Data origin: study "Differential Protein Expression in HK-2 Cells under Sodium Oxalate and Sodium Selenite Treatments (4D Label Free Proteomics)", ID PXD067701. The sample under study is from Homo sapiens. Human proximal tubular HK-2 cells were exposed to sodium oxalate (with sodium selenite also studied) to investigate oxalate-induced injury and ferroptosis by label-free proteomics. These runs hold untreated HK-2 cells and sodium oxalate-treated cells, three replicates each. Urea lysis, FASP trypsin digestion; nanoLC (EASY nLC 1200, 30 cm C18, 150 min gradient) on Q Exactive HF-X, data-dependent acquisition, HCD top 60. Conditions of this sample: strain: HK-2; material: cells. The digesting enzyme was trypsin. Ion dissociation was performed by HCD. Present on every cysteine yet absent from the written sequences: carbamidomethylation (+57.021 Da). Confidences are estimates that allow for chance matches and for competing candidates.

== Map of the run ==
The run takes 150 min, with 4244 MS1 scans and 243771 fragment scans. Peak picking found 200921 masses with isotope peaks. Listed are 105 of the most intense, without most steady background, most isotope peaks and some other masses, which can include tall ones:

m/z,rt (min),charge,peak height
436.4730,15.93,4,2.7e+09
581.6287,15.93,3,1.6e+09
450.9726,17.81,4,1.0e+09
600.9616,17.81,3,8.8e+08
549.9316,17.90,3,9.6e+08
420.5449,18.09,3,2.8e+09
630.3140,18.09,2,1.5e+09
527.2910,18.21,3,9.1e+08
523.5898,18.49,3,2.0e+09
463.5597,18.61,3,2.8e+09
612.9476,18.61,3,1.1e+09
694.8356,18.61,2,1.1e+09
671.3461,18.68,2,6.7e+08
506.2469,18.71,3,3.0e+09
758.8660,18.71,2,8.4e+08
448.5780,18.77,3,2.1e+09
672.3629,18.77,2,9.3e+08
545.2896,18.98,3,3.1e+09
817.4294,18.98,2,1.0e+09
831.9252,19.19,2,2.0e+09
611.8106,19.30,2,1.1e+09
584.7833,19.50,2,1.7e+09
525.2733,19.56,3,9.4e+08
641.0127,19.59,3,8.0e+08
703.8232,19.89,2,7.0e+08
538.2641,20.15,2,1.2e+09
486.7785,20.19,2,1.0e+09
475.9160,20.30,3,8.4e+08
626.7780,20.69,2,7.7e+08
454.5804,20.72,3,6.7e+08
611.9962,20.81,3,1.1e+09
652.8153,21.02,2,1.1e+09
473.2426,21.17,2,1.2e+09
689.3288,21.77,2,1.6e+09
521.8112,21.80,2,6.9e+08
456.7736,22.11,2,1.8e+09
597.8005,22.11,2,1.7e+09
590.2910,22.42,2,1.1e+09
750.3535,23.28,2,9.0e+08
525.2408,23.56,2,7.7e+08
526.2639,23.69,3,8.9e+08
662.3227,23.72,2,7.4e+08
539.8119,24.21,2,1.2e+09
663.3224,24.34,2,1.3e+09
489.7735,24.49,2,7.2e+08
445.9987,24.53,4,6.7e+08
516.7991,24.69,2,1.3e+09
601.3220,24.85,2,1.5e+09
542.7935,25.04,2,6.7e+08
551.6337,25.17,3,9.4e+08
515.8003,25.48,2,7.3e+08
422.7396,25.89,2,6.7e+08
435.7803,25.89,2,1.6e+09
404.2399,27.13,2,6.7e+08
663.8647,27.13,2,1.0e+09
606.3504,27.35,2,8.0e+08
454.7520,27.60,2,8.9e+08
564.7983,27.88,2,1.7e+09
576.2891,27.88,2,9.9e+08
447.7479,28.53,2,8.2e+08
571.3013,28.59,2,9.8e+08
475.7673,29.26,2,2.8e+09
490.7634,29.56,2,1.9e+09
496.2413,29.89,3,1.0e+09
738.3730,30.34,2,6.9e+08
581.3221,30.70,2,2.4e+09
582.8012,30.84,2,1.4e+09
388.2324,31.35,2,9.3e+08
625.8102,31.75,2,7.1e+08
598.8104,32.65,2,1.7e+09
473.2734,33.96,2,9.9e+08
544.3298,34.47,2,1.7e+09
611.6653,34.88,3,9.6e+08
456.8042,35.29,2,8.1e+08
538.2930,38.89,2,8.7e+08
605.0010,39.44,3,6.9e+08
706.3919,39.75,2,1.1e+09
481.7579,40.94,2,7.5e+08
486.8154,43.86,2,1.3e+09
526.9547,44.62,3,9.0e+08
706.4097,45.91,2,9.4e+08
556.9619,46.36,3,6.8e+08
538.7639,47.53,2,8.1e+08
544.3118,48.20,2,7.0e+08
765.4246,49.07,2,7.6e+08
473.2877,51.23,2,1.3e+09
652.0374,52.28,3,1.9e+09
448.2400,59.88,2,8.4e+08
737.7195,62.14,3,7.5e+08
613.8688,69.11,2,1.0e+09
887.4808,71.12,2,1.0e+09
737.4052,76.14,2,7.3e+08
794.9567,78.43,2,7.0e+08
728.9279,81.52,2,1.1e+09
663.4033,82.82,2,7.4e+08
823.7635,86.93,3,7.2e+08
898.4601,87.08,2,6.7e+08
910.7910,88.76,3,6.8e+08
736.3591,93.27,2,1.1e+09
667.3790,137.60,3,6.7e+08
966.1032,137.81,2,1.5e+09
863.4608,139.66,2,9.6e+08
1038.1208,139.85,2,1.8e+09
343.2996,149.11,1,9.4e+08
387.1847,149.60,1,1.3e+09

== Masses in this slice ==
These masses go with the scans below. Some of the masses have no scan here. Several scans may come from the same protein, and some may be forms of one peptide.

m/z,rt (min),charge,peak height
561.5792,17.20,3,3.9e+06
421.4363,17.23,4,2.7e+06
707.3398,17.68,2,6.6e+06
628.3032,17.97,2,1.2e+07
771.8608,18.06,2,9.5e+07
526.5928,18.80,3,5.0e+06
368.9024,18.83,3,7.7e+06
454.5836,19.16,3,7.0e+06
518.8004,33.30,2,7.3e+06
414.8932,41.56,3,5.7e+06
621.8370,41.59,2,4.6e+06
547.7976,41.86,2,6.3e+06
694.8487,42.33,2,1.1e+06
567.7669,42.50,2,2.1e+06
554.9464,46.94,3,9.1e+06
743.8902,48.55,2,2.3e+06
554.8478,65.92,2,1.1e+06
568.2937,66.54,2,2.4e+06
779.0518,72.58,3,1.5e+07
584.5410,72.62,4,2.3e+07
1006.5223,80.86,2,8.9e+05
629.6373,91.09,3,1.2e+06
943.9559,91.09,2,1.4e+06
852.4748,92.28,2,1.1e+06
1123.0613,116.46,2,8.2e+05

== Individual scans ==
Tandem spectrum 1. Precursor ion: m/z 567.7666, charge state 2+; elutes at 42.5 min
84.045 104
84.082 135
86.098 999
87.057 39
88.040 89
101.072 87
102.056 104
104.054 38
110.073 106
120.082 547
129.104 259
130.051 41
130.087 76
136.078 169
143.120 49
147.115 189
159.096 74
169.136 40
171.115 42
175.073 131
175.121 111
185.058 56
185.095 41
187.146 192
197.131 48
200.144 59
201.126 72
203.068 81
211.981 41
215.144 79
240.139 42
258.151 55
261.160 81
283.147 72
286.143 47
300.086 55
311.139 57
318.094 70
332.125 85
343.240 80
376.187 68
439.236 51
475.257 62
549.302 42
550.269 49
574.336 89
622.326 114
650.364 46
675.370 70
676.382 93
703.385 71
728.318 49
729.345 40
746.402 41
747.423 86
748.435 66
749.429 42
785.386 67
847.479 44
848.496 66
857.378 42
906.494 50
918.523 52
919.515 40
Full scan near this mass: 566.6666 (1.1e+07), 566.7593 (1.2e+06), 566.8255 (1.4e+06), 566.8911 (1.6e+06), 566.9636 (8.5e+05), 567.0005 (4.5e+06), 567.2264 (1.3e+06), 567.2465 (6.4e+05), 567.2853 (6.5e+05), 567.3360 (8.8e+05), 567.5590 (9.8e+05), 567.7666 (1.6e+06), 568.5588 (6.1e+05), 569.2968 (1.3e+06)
Marked peaks: 84.082 = immonium K-NH3; 87.057 = immonium N; 88.040 = a1; 120.082 = immonium F; 129.104 = y1-H2O; 130.087 = y1-NH3; 136.078 = immonium Y; 147.115 = y1; 175.073 = a2; 185.058 = b2-H2O; 203.068 = b2; 261.160 = y2; 332.125 = b3-H2O; 376.187 = y3; 475.257 = y4; 622.326 = y5; 785.386 = y6
Match: DSFYFVDNK
Confidence: 99%
Protein: Protein unc-119 homolog B (UNC119B, A6NIH7)

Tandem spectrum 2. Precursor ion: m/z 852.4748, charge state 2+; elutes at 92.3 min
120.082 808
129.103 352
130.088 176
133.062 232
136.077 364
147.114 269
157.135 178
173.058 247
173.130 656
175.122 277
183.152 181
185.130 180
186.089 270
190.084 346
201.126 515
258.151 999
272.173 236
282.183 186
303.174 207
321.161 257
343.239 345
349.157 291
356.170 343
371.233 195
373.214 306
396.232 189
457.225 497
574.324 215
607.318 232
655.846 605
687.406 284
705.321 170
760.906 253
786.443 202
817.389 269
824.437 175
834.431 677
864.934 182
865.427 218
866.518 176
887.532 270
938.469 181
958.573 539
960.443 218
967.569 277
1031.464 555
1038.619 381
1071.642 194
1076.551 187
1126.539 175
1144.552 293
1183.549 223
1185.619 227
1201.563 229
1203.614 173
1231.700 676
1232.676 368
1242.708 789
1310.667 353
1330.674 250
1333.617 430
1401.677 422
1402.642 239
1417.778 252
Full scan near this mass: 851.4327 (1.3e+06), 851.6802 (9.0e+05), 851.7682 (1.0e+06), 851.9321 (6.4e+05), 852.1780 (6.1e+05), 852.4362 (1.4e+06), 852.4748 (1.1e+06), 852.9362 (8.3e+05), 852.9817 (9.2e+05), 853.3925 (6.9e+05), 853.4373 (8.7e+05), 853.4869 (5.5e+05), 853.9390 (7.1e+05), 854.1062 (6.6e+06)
Marked peaks: 175.122 = y1; 186.089 = b2; 303.174 = y3; 574.324 = y6; 687.406 = y7; 786.443 = y16-H2O++; 817.389 = b8; 887.532 = y9; 958.573 = y10; 1071.642 = y11; 1231.700 = y12; 1417.778 = y14
Match: NATSVCIATVIGITGAR
Confidence: 99%
Protein: Sex comb on midleg-like protein 2 (SCML2, Q9UQR0)

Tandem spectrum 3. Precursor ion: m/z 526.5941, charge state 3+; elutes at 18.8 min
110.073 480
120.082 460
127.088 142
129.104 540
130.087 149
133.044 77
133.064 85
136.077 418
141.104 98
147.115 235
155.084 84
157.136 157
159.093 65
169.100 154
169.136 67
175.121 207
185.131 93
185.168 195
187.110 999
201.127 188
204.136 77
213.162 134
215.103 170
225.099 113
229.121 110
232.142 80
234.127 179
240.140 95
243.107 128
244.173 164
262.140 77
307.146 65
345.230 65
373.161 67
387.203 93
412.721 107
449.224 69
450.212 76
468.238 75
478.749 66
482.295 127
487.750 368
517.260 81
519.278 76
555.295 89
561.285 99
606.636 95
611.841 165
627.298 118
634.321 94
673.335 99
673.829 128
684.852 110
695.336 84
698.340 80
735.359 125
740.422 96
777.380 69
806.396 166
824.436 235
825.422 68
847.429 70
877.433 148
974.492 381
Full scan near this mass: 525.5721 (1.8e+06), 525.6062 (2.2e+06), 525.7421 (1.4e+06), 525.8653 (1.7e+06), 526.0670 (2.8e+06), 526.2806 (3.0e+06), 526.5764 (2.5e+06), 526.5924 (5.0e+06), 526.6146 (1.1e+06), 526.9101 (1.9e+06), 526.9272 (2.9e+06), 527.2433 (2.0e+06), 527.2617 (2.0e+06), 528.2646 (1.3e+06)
Marked peaks: 120.082 = immonium F; 129.104 = y1-H2O; 130.087 = y1-NH3; 147.115 = y1; 187.110 = a2; 215.103 = b2; 262.140 = y2; 387.203 = internal-FPAA; 478.749 = y9-H2O++; 487.750 = y9++; 519.278 = y4; 561.285 = y10++; 634.321 = y5; 673.335 = y12-H2O++; 673.829 = y12-NH3++; 735.359 = y6; 806.396 = y7; 877.433 = y8; 974.492 = y9
Match: DVQNFPAATDEKDK
Confidence: 99%
Protein: Protein diaphanous homolog 1 (DIAPH1, O60610)

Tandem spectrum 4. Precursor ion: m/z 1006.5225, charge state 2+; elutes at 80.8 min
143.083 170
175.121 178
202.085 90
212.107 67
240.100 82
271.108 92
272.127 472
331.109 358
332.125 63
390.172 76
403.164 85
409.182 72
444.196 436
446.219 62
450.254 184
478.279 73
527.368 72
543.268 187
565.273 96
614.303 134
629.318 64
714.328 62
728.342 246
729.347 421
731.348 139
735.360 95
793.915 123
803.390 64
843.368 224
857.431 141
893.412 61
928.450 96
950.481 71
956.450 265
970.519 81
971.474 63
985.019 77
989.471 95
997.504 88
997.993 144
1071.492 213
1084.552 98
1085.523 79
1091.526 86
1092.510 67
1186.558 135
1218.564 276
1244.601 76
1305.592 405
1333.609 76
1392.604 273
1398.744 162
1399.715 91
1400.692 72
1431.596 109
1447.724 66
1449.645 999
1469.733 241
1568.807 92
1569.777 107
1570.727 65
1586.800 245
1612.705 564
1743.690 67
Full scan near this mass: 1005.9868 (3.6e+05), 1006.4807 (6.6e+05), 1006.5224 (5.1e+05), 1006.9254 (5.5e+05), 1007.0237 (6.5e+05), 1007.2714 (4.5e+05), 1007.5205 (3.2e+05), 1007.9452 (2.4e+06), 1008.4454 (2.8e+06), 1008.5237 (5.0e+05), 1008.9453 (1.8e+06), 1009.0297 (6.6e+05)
Marked peaks: no assignments
Match: no reliable match

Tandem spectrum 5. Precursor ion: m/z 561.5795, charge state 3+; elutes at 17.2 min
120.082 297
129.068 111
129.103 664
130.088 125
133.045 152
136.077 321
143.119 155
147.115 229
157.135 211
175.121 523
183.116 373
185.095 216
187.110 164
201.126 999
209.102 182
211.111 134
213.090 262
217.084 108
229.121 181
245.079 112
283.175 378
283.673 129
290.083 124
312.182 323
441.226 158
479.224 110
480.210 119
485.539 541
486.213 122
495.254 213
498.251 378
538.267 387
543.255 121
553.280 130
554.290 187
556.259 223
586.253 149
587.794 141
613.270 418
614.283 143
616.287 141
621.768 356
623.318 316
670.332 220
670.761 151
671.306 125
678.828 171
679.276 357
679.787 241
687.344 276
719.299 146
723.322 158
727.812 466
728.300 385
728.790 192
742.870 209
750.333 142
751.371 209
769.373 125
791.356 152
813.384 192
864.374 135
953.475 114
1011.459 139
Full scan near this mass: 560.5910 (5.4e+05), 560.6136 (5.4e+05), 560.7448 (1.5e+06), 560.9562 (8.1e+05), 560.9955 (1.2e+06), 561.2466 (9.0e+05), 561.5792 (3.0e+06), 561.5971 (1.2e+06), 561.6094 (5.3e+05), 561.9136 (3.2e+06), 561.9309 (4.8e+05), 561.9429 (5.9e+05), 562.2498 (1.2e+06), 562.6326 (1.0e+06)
Marked peaks: 120.082 = immonium F; 133.045 = immonium C(cam); 175.121 = y1; 201.126 = a2; 211.111 = b2-H2O; 229.121 = b2; 312.182 = y2; 441.226 = y3; 485.539 = y12+++; 498.251 = y4; 586.253 = y9++; 613.270 = y5; 621.768 = y10++; 670.761 = y11-NH3++; 679.276 = y11++; 719.299 = y12-NH3++; 727.812 = y12++; 750.333 = y6; 864.374 = y7; 1011.459 = y8
Match: EVPDACFNHN[Deamidated]GEHR
Confidence: 99%
Protein: Thrombospondin-1 (THBS1, P07996)

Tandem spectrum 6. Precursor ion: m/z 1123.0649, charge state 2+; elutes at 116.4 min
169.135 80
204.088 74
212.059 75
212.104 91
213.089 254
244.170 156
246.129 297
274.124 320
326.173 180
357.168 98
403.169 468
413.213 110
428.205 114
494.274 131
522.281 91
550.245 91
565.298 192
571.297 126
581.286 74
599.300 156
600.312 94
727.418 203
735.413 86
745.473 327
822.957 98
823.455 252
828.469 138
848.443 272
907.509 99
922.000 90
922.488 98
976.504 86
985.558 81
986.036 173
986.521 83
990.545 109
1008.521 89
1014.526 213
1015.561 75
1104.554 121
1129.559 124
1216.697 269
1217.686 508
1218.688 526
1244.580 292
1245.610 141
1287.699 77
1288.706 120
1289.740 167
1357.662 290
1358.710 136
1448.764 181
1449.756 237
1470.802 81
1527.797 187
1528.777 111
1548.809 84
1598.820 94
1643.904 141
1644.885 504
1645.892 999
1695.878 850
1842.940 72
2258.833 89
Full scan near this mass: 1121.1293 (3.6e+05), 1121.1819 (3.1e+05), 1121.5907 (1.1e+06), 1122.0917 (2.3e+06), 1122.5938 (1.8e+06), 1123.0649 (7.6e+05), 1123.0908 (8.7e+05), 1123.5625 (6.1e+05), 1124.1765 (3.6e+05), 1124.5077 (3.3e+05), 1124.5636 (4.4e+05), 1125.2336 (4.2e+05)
Marked peaks: 246.129 = a2; 274.124 = b2; 403.169 = b3; 550.245 = b4; 727.418 = y7; 828.469 = y8; 848.443 = y17++; 1014.526 = y10; 1129.559 = y11; 1244.580 = y12; 1357.662 = y13; 1527.797 = y15; 1598.820 = y16; 1695.878 = y17; 1842.940 = y18
Match: CIEFPAGLIDDGETPEAAALR
Confidence: 99%
Protein: ADP-sugar pyrophosphatase (NUDT5, Q9UKK9)

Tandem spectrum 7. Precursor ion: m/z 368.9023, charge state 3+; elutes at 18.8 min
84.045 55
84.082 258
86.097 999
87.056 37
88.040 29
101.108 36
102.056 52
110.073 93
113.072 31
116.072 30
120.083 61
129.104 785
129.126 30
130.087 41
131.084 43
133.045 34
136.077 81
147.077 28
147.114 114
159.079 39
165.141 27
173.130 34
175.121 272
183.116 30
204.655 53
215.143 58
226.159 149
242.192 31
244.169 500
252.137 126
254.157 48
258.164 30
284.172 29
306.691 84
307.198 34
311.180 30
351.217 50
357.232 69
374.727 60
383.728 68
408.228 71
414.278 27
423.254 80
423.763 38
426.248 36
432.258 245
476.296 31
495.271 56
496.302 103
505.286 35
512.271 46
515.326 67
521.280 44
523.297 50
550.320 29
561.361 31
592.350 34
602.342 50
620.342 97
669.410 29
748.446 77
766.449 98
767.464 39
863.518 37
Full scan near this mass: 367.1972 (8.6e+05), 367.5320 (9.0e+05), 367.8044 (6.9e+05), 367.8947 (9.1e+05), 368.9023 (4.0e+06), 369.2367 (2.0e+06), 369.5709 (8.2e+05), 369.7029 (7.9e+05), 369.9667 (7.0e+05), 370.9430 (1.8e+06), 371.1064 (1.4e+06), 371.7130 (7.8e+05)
Marked peaks: 84.082 = immonium K-NH3; 86.097 = immonium L/I; 101.108 = immonium K; 129.104 = y1-H2O; 130.087 = y1-NH3; 147.114 = y1; 226.159 = y2-H2O; 242.192 = b2; 244.169 = y2; 252.137 = internal-PPG; 258.164 = y5++; 306.691 = y6++; 374.727 = y8-H2O++; 383.728 = y8++; 414.278 = y4; 423.254 = y9-H2O++; 432.258 = y9++; 476.296 = b5-NH3; 496.302 = y10++; 515.326 = y5; 521.280 = internal-PPGPTA; 669.410 = y7; 748.446 = y8-H2O; 766.449 = y8; 863.518 = y9
Match: IKPPGPTAVPK
Confidence: 99%
Protein: Sex comb on midleg-like protein 2 (SCML2, Q9UQR0)

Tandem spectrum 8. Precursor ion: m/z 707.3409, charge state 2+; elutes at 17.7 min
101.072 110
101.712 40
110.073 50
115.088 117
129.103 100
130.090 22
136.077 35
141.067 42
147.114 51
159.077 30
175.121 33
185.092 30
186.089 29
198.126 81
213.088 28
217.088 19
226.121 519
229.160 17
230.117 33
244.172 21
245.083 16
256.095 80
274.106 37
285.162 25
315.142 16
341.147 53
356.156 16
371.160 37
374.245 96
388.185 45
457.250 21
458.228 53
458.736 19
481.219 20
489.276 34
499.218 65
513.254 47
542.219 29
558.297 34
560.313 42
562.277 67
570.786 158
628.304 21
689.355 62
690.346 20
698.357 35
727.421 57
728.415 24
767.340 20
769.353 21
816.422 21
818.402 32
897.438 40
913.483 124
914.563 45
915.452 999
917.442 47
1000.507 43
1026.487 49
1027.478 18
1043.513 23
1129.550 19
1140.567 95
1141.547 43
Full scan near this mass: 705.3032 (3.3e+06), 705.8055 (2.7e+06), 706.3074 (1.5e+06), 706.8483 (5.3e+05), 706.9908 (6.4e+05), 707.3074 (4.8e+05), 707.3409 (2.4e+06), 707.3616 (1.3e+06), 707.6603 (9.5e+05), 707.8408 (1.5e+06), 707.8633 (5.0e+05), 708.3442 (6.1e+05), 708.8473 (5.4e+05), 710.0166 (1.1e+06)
Marked peaks: 101.072 = immonium Q; 129.103 = y1-H2O; 130.090 = y1-NH3; 141.067 = b2-H2O; 147.114 = y1; 159.077 = b2; 185.092 = internal-DP-CO; 198.126 = internal-PQ-CO; 213.088 = internal-DP; 226.121 = internal-PQ; 256.095 = b3-H2O; 274.106 = b3; 341.147 = internal-DPQ; 371.160 = b4; 374.245 = y4; 458.228 = y9++; 489.276 = y5; 499.218 = b5; 513.254 = y10-H2O++; 542.219 = internal-PEEAD; 560.313 = y6; 562.277 = y11-NH3++; 570.786 = y11++; 628.304 = y12++; 689.355 = y7; 818.402 = y8; 897.438 = y9-H2O; 915.452 = y9; 1026.487 = y10-NH3; 1043.513 = y10; 1140.567 = y11
Match: ASDPQPEEADGGLK
Confidence: 99%
Protein: F-actin-capping protein subunit alpha-1 (CAPZA1, P52907)

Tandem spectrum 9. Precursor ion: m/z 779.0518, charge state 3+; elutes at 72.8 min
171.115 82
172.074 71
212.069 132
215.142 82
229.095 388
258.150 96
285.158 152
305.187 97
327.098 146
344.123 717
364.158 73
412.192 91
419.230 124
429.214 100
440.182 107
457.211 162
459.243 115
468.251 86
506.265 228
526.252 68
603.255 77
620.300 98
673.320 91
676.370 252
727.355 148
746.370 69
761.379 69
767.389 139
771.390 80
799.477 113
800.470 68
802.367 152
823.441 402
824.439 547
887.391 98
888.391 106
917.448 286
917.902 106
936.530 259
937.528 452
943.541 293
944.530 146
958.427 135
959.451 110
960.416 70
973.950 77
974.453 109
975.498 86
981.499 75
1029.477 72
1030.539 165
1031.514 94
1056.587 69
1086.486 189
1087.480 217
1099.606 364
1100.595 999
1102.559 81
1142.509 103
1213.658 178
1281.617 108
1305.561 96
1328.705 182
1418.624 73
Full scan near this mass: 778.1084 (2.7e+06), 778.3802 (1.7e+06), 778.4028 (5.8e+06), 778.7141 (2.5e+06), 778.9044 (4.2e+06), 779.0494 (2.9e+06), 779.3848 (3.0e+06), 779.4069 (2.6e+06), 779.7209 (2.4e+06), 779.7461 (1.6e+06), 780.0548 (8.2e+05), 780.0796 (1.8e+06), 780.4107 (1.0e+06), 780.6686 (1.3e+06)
Marked peaks: 171.115 = b2; 258.150 = y2-H2O; 459.243 = y7++; 526.252 = b5; 673.320 = b6; 767.389 = y12++; 802.367 = b7; 973.950 = b16++; 974.453 = b16++ iso1; 1086.486 = b18-NH3++; 1142.509 = b10; 1305.561 = b11; 1418.624 = b12
Match: VAMSHFEPNEYIHYDLLEK
Confidence: 90%
Protein: Aconitate hydratase, mitochondrial (ACO2, Q99798)

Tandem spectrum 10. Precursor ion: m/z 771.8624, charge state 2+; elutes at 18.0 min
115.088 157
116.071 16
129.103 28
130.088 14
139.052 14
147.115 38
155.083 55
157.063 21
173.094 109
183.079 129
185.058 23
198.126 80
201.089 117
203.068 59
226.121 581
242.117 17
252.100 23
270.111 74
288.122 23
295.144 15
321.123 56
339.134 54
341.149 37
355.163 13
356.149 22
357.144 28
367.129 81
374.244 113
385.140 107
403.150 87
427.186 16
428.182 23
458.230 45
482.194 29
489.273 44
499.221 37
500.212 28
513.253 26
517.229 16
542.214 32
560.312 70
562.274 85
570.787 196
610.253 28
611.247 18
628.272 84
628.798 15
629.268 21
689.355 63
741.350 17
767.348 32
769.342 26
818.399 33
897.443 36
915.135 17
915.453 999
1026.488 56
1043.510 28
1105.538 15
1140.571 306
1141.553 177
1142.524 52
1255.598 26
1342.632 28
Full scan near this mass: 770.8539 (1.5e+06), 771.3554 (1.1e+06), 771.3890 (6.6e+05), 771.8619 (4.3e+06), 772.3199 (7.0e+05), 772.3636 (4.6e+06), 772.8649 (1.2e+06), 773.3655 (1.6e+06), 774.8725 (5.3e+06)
Compared with scan 8, the neutral mass is about 129.04 Da heavier. Shared peaks include that scan's y6, y7, y8, y9, y9++, y10, y11 and y11++. Moved by the same mass: scan 8's b2 to 288.122 (b3 here), b3 to 403.150 (b4 here).
Marked peaks: 129.103 = y1-H2O; 130.088 = y1-NH3; 147.115 = y1; 173.094 = a2; 183.079 = b2-H2O; 185.058 = internal-SD-H2O; 198.126 = internal-PQ-CO; 201.089 = b2; 203.068 = internal-SD; 226.121 = internal-PQ; 270.111 = b3-H2O; 288.122 = b3; 341.149 = internal-DPQ; 355.163 = internal-QPE; 356.149 = internal-PEE; 374.244 = y4; 385.140 = b4-H2O; 403.150 = b4; 427.186 = internal-PEEA; 428.182 = internal-SDPQ; 458.230 = y9++; 482.194 = b5-H2O; 489.273 = y5; 513.253 = y10-H2O++; 542.214 = internal-PEEAD; 560.312 = y6; 562.274 = y11-NH3++; 570.787 = y11++; 610.253 = b6-H2O; 689.355 = y7; 818.399 = y8; 897.443 = y9-H2O; 915.453 = y9; 1026.488 = y10-NH3; 1043.510 = y10; 1140.571 = y11; 1255.598 = y12; 1342.632 = y13
Match: EASDPQPEEADGGLK
Confidence: 99%
Protein: F-actin-capping protein subunit alpha-1 (CAPZA1, P52907)

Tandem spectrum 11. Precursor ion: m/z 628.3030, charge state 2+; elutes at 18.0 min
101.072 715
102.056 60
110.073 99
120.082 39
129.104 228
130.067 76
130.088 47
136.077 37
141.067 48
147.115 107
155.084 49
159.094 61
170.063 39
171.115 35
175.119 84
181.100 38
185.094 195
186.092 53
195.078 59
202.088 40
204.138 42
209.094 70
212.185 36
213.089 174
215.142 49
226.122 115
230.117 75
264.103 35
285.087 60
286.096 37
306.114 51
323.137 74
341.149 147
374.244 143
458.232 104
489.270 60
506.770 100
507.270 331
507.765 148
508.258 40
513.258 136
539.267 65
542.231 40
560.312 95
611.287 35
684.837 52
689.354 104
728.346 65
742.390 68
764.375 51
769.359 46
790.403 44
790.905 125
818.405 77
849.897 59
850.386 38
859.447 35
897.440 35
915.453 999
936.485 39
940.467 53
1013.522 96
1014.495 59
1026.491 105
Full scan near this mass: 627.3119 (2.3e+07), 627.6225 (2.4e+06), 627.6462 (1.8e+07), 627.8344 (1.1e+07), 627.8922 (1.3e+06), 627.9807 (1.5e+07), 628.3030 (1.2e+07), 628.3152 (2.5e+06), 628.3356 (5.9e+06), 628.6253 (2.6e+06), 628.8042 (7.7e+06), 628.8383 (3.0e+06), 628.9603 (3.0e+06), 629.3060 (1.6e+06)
Compared with scan 8, this peptide measures about 158.08 Da lighter. The peaks in common include that scan's y1, y4, y5, y6, y7, y8, y9 and y9++. Shifted by that mass: scan 8's b4 to 213.089 (b2 here), b5 to 341.149 (b3 here).
Marked peaks: 101.072 = immonium Q; 102.056 = immonium E; 129.104 = y1-H2O; 130.088 = y1-NH3; 147.115 = y1; 171.115 = internal-GL; 185.094 = a2; 195.078 = b2-H2O; 213.089 = b2; 226.122 = internal-PQ; 323.137 = b3-H2O; 341.149 = b3; 374.244 = y4; 458.232 = y9++; 489.270 = y5; 513.258 = y10-H2O++; 560.312 = y6; 689.354 = y7; 818.405 = y8; 897.440 = y9-H2O; 915.453 = y9; 1026.491 = y10-NH3
Match: DPQPEEADGGLK
Confidence: 99%
Protein: F-actin-capping protein subunit alpha-1 (CAPZA1, P52907)

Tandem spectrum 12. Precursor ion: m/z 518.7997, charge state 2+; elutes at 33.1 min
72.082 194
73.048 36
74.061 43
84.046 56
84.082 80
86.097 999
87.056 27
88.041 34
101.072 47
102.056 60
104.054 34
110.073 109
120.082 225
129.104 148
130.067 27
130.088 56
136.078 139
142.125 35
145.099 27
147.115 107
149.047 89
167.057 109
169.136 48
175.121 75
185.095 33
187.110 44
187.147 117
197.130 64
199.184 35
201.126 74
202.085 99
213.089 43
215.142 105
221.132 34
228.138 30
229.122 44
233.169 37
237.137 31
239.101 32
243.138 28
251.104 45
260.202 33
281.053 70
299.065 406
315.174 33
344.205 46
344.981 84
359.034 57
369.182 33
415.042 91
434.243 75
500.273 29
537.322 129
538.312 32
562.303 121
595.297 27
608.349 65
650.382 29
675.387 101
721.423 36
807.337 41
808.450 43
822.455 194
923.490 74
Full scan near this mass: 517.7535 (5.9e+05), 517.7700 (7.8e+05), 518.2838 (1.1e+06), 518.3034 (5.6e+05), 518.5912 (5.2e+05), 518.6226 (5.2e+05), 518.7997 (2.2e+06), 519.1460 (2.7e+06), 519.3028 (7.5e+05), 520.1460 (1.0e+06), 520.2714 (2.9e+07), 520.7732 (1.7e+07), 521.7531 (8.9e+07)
Marked peaks: 74.061 = immonium T; 84.046 = immonium Q-NH3; 86.097 = immonium L/I; 101.072 = immonium Q; 120.082 = immonium F; 175.121 = y1; 187.147 = a2; 197.130 = b2-H2O; 215.142 = b2; 344.205 = b3-H2O; 434.243 = y4; 562.303 = y5; 675.387 = y6; 822.455 = y7
Match: ITFLQSATR
Confidence: 99%
Protein: Replication factor C subunit 4 (RFC4, P35249)

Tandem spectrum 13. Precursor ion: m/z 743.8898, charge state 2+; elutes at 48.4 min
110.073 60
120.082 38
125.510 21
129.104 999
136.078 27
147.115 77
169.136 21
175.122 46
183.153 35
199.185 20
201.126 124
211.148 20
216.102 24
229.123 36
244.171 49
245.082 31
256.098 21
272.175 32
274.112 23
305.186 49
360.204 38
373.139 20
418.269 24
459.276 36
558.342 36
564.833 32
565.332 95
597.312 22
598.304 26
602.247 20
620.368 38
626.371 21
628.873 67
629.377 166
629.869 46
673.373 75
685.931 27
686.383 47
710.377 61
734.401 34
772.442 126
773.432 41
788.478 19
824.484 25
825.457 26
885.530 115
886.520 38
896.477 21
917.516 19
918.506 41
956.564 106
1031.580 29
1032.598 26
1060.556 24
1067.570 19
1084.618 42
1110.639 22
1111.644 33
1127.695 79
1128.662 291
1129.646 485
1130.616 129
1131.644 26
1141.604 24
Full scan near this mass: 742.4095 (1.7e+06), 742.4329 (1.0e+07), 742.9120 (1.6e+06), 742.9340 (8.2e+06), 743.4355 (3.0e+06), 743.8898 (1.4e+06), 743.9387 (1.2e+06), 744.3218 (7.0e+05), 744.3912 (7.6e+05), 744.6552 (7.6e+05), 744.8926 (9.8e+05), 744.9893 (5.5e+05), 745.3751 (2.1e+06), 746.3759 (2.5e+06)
Marked peaks: 175.122 = y1; 256.098 = b3-H2O; 274.112 = b3; 360.204 = y3; 459.276 = y4; 558.342 = y5; 602.247 = b6; 673.373 = y6; 772.442 = y7; 885.530 = y8; 956.564 = y9; 1084.618 = y10
Match: GTDEQAIVDVVANR
Confidence: 90%
Protein: Annexin A7 (ANXA7, P20073)

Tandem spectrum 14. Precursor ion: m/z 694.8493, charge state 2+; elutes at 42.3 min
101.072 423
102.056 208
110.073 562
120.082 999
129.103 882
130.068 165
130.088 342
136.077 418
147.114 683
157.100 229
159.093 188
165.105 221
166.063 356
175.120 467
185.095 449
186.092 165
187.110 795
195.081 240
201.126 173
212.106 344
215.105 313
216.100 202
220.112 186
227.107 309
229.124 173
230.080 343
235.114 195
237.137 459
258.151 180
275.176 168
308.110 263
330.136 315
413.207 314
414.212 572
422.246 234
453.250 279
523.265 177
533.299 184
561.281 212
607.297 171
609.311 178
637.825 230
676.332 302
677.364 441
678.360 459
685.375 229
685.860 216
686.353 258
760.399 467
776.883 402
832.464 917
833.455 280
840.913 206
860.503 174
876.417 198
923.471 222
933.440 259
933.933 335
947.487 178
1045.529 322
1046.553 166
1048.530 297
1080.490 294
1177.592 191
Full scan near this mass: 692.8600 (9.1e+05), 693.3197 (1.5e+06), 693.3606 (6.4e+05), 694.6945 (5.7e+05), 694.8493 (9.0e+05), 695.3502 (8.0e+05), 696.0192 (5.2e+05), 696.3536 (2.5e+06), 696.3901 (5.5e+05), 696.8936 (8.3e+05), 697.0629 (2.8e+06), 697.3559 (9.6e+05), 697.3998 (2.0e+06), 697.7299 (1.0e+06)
Marked peaks: 101.072 = immonium Q; 102.056 = immonium E; 120.082 = immonium F; 129.103 = y1-H2O; 130.088 = y1-NH3; 147.114 = y1; 195.081 = b2-NH3; 212.106 = b2; 258.151 = y2-NH3; 275.176 = y2; 422.246 = y3; 637.825 = y11++; 832.464 = y7; 947.487 = y8; 1048.530 = y9; 1177.592 = y10
Match: NPETDPEALFQK
Confidence: 99%
Protein: SAGA-associated factor 29 (SGF29, Q96ES7)

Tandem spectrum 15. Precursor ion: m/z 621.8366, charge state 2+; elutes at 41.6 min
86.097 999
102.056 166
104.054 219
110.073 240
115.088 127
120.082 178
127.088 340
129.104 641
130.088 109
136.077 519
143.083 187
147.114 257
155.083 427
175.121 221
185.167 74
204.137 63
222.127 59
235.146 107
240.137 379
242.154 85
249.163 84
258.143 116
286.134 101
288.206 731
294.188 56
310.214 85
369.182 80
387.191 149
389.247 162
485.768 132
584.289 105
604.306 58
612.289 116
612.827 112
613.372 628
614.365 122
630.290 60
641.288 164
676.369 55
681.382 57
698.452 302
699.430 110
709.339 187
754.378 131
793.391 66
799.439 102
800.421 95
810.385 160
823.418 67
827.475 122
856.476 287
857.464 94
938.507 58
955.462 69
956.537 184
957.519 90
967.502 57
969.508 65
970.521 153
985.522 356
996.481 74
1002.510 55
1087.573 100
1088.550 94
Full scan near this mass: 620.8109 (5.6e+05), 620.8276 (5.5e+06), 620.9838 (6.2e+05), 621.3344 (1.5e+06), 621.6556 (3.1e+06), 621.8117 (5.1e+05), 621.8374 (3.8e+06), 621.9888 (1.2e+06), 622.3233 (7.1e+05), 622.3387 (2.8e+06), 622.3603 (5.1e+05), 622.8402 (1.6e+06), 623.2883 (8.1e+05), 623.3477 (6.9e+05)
Marked peaks: 86.097 = immonium L/I; 102.056 = a1; 175.121 = y1; 240.137 = b2-H2O; 288.206 = y2; 369.182 = b3-H2O; 387.191 = b3; 612.289 = b5-H2O; 612.827 = prec-H2O++; 613.372 = y5; 630.290 = b5; 709.339 = b6-H2O; 856.476 = y7; 955.462 = b8; 967.502 = y8-H2O; 985.522 = y8
Match: EKEGWPLDIR
Confidence: 99%
Protein: Aconitate hydratase, mitochondrial (ACO2, Q99798)

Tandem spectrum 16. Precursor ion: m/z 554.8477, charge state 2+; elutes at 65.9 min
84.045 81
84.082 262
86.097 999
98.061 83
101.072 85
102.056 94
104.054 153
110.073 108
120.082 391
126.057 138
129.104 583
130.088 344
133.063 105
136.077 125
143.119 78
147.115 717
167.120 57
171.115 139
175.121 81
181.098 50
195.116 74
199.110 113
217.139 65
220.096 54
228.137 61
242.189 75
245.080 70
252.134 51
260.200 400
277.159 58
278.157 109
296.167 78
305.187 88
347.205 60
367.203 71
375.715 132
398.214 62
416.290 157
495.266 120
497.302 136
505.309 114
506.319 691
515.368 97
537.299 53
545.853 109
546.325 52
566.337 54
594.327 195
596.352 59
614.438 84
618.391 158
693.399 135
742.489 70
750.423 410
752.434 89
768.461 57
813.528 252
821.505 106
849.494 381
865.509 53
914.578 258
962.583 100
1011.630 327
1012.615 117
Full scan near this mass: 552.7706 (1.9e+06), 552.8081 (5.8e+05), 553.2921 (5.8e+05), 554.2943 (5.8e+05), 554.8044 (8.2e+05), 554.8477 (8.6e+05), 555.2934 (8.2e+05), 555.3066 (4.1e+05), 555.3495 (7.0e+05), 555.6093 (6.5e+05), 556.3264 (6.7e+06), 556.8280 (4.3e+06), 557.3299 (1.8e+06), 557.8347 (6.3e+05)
Marked peaks: 84.045 = immonium Q-NH3; 84.082 = immonium K-NH3; 86.097 = immonium L/I; 101.072 = immonium Q; 129.104 = y1-H2O; 130.088 = y1-NH3; 147.115 = y1; 167.120 = a2; 171.115 = internal-PT-CO; 181.098 = internal-PT-H2O; 195.116 = b2; 199.110 = internal-PT; 228.137 = internal-QV; 242.189 = y2-H2O; 260.200 = y2; 278.157 = b3-H2O; 296.167 = b3; 367.203 = b4; 416.290 = y4; 495.266 = b5; 506.319 = y10++; 515.368 = y5; 566.337 = a6; 594.327 = b6; 596.352 = internal-PTAQVV; 614.438 = y6; 693.399 = b7; 742.489 = y7; 750.423 = b8; 813.528 = y8; 849.494 = b9; 914.578 = y9; 962.583 = b10; 1011.630 = y10
Match: PPTAQVVGVLK
Confidence: 99%
Protein: F-actin-capping protein subunit alpha-1 (CAPZA1, P52907)

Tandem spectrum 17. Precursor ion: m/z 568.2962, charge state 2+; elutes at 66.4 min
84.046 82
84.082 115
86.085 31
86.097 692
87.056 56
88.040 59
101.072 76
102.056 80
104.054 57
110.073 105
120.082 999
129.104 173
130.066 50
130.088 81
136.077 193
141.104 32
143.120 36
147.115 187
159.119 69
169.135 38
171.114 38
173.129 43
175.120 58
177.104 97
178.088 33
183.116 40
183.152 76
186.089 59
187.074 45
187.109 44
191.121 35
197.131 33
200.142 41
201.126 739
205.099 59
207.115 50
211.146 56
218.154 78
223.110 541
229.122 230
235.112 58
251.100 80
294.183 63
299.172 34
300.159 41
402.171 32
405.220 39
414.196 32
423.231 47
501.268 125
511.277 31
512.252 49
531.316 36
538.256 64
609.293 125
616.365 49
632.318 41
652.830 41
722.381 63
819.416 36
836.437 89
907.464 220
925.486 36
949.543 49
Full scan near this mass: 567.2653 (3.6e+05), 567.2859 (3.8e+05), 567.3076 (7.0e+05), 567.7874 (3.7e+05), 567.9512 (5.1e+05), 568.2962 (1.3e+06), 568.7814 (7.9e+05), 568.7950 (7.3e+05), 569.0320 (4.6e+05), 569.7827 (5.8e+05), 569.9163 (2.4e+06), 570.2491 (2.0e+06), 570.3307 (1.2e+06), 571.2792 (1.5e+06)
Marked peaks: 84.046 = immonium E-H2O; 84.082 = immonium K-NH3; 86.097 = immonium L/I; 87.056 = immonium N; 88.040 = a1; 102.056 = immonium E; 120.082 = immonium F; 129.104 = y1-H2O; 130.088 = y1-NH3; 147.115 = y1; 186.089 = internal-AN; 187.074 = internal-AD; 201.126 = a2; 229.122 = b2; 294.183 = y2; 300.159 = b3; 405.220 = y3-H2O; 414.196 = b4; 423.231 = y3; 538.256 = y4; 609.293 = y5; 722.381 = y6; 836.437 = y7; 907.464 = y8
Match: DIANLADEFK
Confidence: 99%
Protein: Aconitate hydratase, mitochondrial (ACO2, Q99798)

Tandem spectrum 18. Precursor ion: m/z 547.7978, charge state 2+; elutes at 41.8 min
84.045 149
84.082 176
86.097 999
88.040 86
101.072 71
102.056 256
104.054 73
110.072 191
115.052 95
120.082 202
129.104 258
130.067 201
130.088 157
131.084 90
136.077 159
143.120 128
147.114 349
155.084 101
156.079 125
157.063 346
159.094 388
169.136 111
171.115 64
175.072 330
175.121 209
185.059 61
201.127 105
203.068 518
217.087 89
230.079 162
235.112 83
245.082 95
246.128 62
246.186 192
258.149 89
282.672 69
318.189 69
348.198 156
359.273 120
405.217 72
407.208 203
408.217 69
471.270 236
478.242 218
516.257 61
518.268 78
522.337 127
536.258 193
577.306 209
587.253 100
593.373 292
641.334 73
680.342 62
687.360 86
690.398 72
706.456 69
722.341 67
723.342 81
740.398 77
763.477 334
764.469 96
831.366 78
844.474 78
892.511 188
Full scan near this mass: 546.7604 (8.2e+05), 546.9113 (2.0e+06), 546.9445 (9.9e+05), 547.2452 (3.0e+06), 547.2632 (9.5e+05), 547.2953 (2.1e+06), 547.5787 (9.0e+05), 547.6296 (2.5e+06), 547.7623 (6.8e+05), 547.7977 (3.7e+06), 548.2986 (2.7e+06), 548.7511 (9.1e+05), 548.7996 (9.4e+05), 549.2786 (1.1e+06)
Marked peaks: 84.045 = immonium E-H2O; 84.082 = immonium K-NH3; 86.097 = immonium L/I; 88.040 = immonium D; 102.056 = immonium E; 129.104 = y1-H2O; 130.088 = y1-NH3; 136.077 = immonium Y; 147.114 = y1; 175.072 = a2; 185.059 = b2-H2O; 203.068 = b2; 246.186 = y2; 348.198 = internal-IAY; 359.273 = y3; 405.217 = internal-GIAY; 522.337 = y4; 593.373 = y5; 706.456 = y6; 763.477 = y7; 892.511 = y8
Match: SDEGIAYLVK
Confidence: 99%
Protein: Replication factor C subunit 4 (RFC4, P35249)

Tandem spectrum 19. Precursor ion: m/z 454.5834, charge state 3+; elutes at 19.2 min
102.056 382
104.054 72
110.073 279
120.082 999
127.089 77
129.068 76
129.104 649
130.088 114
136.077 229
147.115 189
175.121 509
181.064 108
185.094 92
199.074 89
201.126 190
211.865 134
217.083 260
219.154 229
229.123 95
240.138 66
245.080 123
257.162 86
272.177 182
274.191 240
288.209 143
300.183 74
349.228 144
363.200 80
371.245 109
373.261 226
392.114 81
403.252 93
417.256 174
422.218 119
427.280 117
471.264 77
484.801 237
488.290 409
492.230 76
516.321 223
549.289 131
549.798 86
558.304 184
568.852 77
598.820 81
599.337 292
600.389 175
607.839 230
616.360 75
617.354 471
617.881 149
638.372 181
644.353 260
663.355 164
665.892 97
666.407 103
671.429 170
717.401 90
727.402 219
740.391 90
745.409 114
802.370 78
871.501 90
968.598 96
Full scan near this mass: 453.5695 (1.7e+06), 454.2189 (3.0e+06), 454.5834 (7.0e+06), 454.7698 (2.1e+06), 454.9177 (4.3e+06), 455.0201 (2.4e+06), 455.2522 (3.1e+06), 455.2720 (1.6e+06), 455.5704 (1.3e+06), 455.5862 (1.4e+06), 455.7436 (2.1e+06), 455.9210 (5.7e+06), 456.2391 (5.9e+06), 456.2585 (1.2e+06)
Marked peaks: 102.056 = immonium E; 120.082 = immonium F; 175.121 = y1; 219.154 = a2; 257.162 = y2-NH3; 274.191 = y2; 373.261 = y3; 403.252 = b3; 471.264 = y4-NH3; 488.290 = y4; 549.289 = y10-H2O++; 549.798 = y10-NH3++; 558.304 = y10++; 607.839 = y11++; 644.353 = b6; 727.402 = b7-H2O; 745.409 = b7
Match: FVRPSGTEDVVR
Confidence: 99%
Protein: Phosphoacetylglucosamine mutase (PGM3, O95394)

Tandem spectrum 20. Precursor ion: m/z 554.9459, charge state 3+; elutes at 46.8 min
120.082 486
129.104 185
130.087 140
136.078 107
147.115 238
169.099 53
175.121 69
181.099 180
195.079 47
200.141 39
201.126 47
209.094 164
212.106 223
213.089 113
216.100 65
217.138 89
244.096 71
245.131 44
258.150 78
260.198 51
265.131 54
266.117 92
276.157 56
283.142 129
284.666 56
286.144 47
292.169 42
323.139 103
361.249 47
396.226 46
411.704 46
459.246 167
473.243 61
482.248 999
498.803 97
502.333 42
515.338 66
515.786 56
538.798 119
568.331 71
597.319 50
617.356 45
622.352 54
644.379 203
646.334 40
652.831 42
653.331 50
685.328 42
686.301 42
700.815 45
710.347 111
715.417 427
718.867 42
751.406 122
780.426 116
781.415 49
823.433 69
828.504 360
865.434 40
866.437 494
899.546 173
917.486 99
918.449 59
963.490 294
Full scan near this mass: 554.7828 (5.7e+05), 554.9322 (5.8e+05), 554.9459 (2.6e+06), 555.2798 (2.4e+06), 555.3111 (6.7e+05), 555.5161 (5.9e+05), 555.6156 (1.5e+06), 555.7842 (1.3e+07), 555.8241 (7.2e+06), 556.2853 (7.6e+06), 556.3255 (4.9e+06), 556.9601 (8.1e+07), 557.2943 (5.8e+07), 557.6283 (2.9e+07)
Marked peaks: 129.104 = y1-H2O; 130.087 = y1-NH3; 136.078 = immonium Y; 147.115 = y1; 209.094 = b2-H2O; 258.150 = y2-H2O; 276.157 = y2; 323.139 = b3-H2O; 459.246 = y7++; 502.333 = y4; 515.786 = y8++; 597.319 = y9++; 617.356 = y5; 652.831 = y10-H2O++; 653.331 = y10-NH3++; 685.328 = b11-H2O++; 710.347 = y11-NH3++; 718.867 = y11++; 780.426 = y6; 917.486 = y7
Match: EPNEYIHYDLLEK
Confidence: 99%
Protein: Aconitate hydratase, mitochondrial (ACO2, Q99798)

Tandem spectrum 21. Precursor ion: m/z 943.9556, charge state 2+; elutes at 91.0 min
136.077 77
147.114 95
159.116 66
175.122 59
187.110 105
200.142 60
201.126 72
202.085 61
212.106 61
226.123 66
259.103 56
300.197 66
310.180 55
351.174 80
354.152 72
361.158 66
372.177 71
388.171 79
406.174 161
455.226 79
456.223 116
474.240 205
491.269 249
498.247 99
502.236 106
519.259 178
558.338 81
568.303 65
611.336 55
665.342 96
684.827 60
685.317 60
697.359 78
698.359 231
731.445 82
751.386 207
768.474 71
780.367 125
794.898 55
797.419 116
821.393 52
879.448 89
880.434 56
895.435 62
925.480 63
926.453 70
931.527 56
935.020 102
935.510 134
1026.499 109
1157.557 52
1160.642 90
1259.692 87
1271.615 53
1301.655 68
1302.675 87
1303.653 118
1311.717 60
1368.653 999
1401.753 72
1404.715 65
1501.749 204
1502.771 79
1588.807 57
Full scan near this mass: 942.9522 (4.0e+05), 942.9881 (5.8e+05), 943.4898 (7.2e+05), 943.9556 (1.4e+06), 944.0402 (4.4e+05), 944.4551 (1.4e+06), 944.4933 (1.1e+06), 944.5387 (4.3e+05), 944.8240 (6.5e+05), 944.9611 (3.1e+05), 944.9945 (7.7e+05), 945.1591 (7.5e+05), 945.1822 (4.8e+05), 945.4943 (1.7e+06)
Marked peaks: 147.114 = y1; 388.171 = b4-H2O; 406.174 = b4; 474.240 = y4-NH3; 491.269 = y4; 502.236 = b5-NH3; 519.259 = b5; 665.342 = y6; 684.827 = y12++; 780.367 = y7; 879.448 = y8; 1026.499 = y9; 1157.557 = y10; 1368.653 = y12
Match: FGSNIPNMFVDSSCALK
Confidence: 90%
Protein: Erlin-1 (ERLIN1, O75477)

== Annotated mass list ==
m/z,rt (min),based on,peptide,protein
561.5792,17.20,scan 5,EVPDACFNHN[Deamidated]GEHR,THBS1
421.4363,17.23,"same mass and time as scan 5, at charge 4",EVPDACFNHN[Deamidated]GEHR,THBS1
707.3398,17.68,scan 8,ASDPQPEEADGGLK,CAPZA1
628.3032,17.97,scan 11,DPQPEEADGGLK,CAPZA1
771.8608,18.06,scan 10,EASDPQPEEADGGLK,CAPZA1
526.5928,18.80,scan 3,DVQNFPAATDEKDK,DIAPH1
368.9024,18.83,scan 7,IKPPGPTAVPK,SCML2
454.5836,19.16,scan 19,FVRPSGTEDVVR,PGM3
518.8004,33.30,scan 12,ITFLQSATR,RFC4
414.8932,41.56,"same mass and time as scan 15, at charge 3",EKEGWPLDIR,ACO2
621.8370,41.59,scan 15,EKEGWPLDIR,ACO2
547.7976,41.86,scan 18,SDEGIAYLVK,RFC4
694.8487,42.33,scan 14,NPETDPEALFQK,SGF29
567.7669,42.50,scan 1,DSFYFVDNK,UNC119B
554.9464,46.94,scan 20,EPNEYIHYDLLEK,ACO2
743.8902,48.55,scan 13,GTDEQAIVDVVANR,ANXA7
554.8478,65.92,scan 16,PPTAQVVGVLK,CAPZA1
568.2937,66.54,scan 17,DIANLADEFK,ACO2
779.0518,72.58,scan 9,VAMSHFEPNEYIHYDLLEK,ACO2
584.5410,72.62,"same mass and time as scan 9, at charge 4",VAMSHFEPNEYIHYDLLEK,ACO2
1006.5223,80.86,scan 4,unknown,-
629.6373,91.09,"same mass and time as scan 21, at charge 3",FGSNIPNMFVDSSCALK,ERLIN1
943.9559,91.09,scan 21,FGSNIPNMFVDSSCALK,ERLIN1
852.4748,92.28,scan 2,NATSVCIATVIGITGAR,SCML2
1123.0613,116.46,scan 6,CIEFPAGLIDDGETPEAAALR,NUDT5

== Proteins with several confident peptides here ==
- Scans 2 and 7: 2 peptides of Sex comb on midleg-like protein 2 (SCML2, Q9UQR0). These scans cover residues 76-92 and 286-296 of its 700 residues.
- Scans 8, 10, 11 and 16: 4 peptides of F-actin-capping protein subunit alpha-1 (CAPZA1, P52907). These scans cover residues 104-118 and 183-193 of its 286 residues.
- Scans 9, 15, 17 and 20: 4 peptides of Aconitate hydratase, mitochondrial (ACO2, Q99798). These scans cover residues 32-50, 314-323 and 369-378 of its 780 residues.
- Scans 12 and 18: 2 peptides of Replication factor C subunit 4 (RFC4, P35249). These scans cover residues 223-232 and 242-250 of its 363 residues.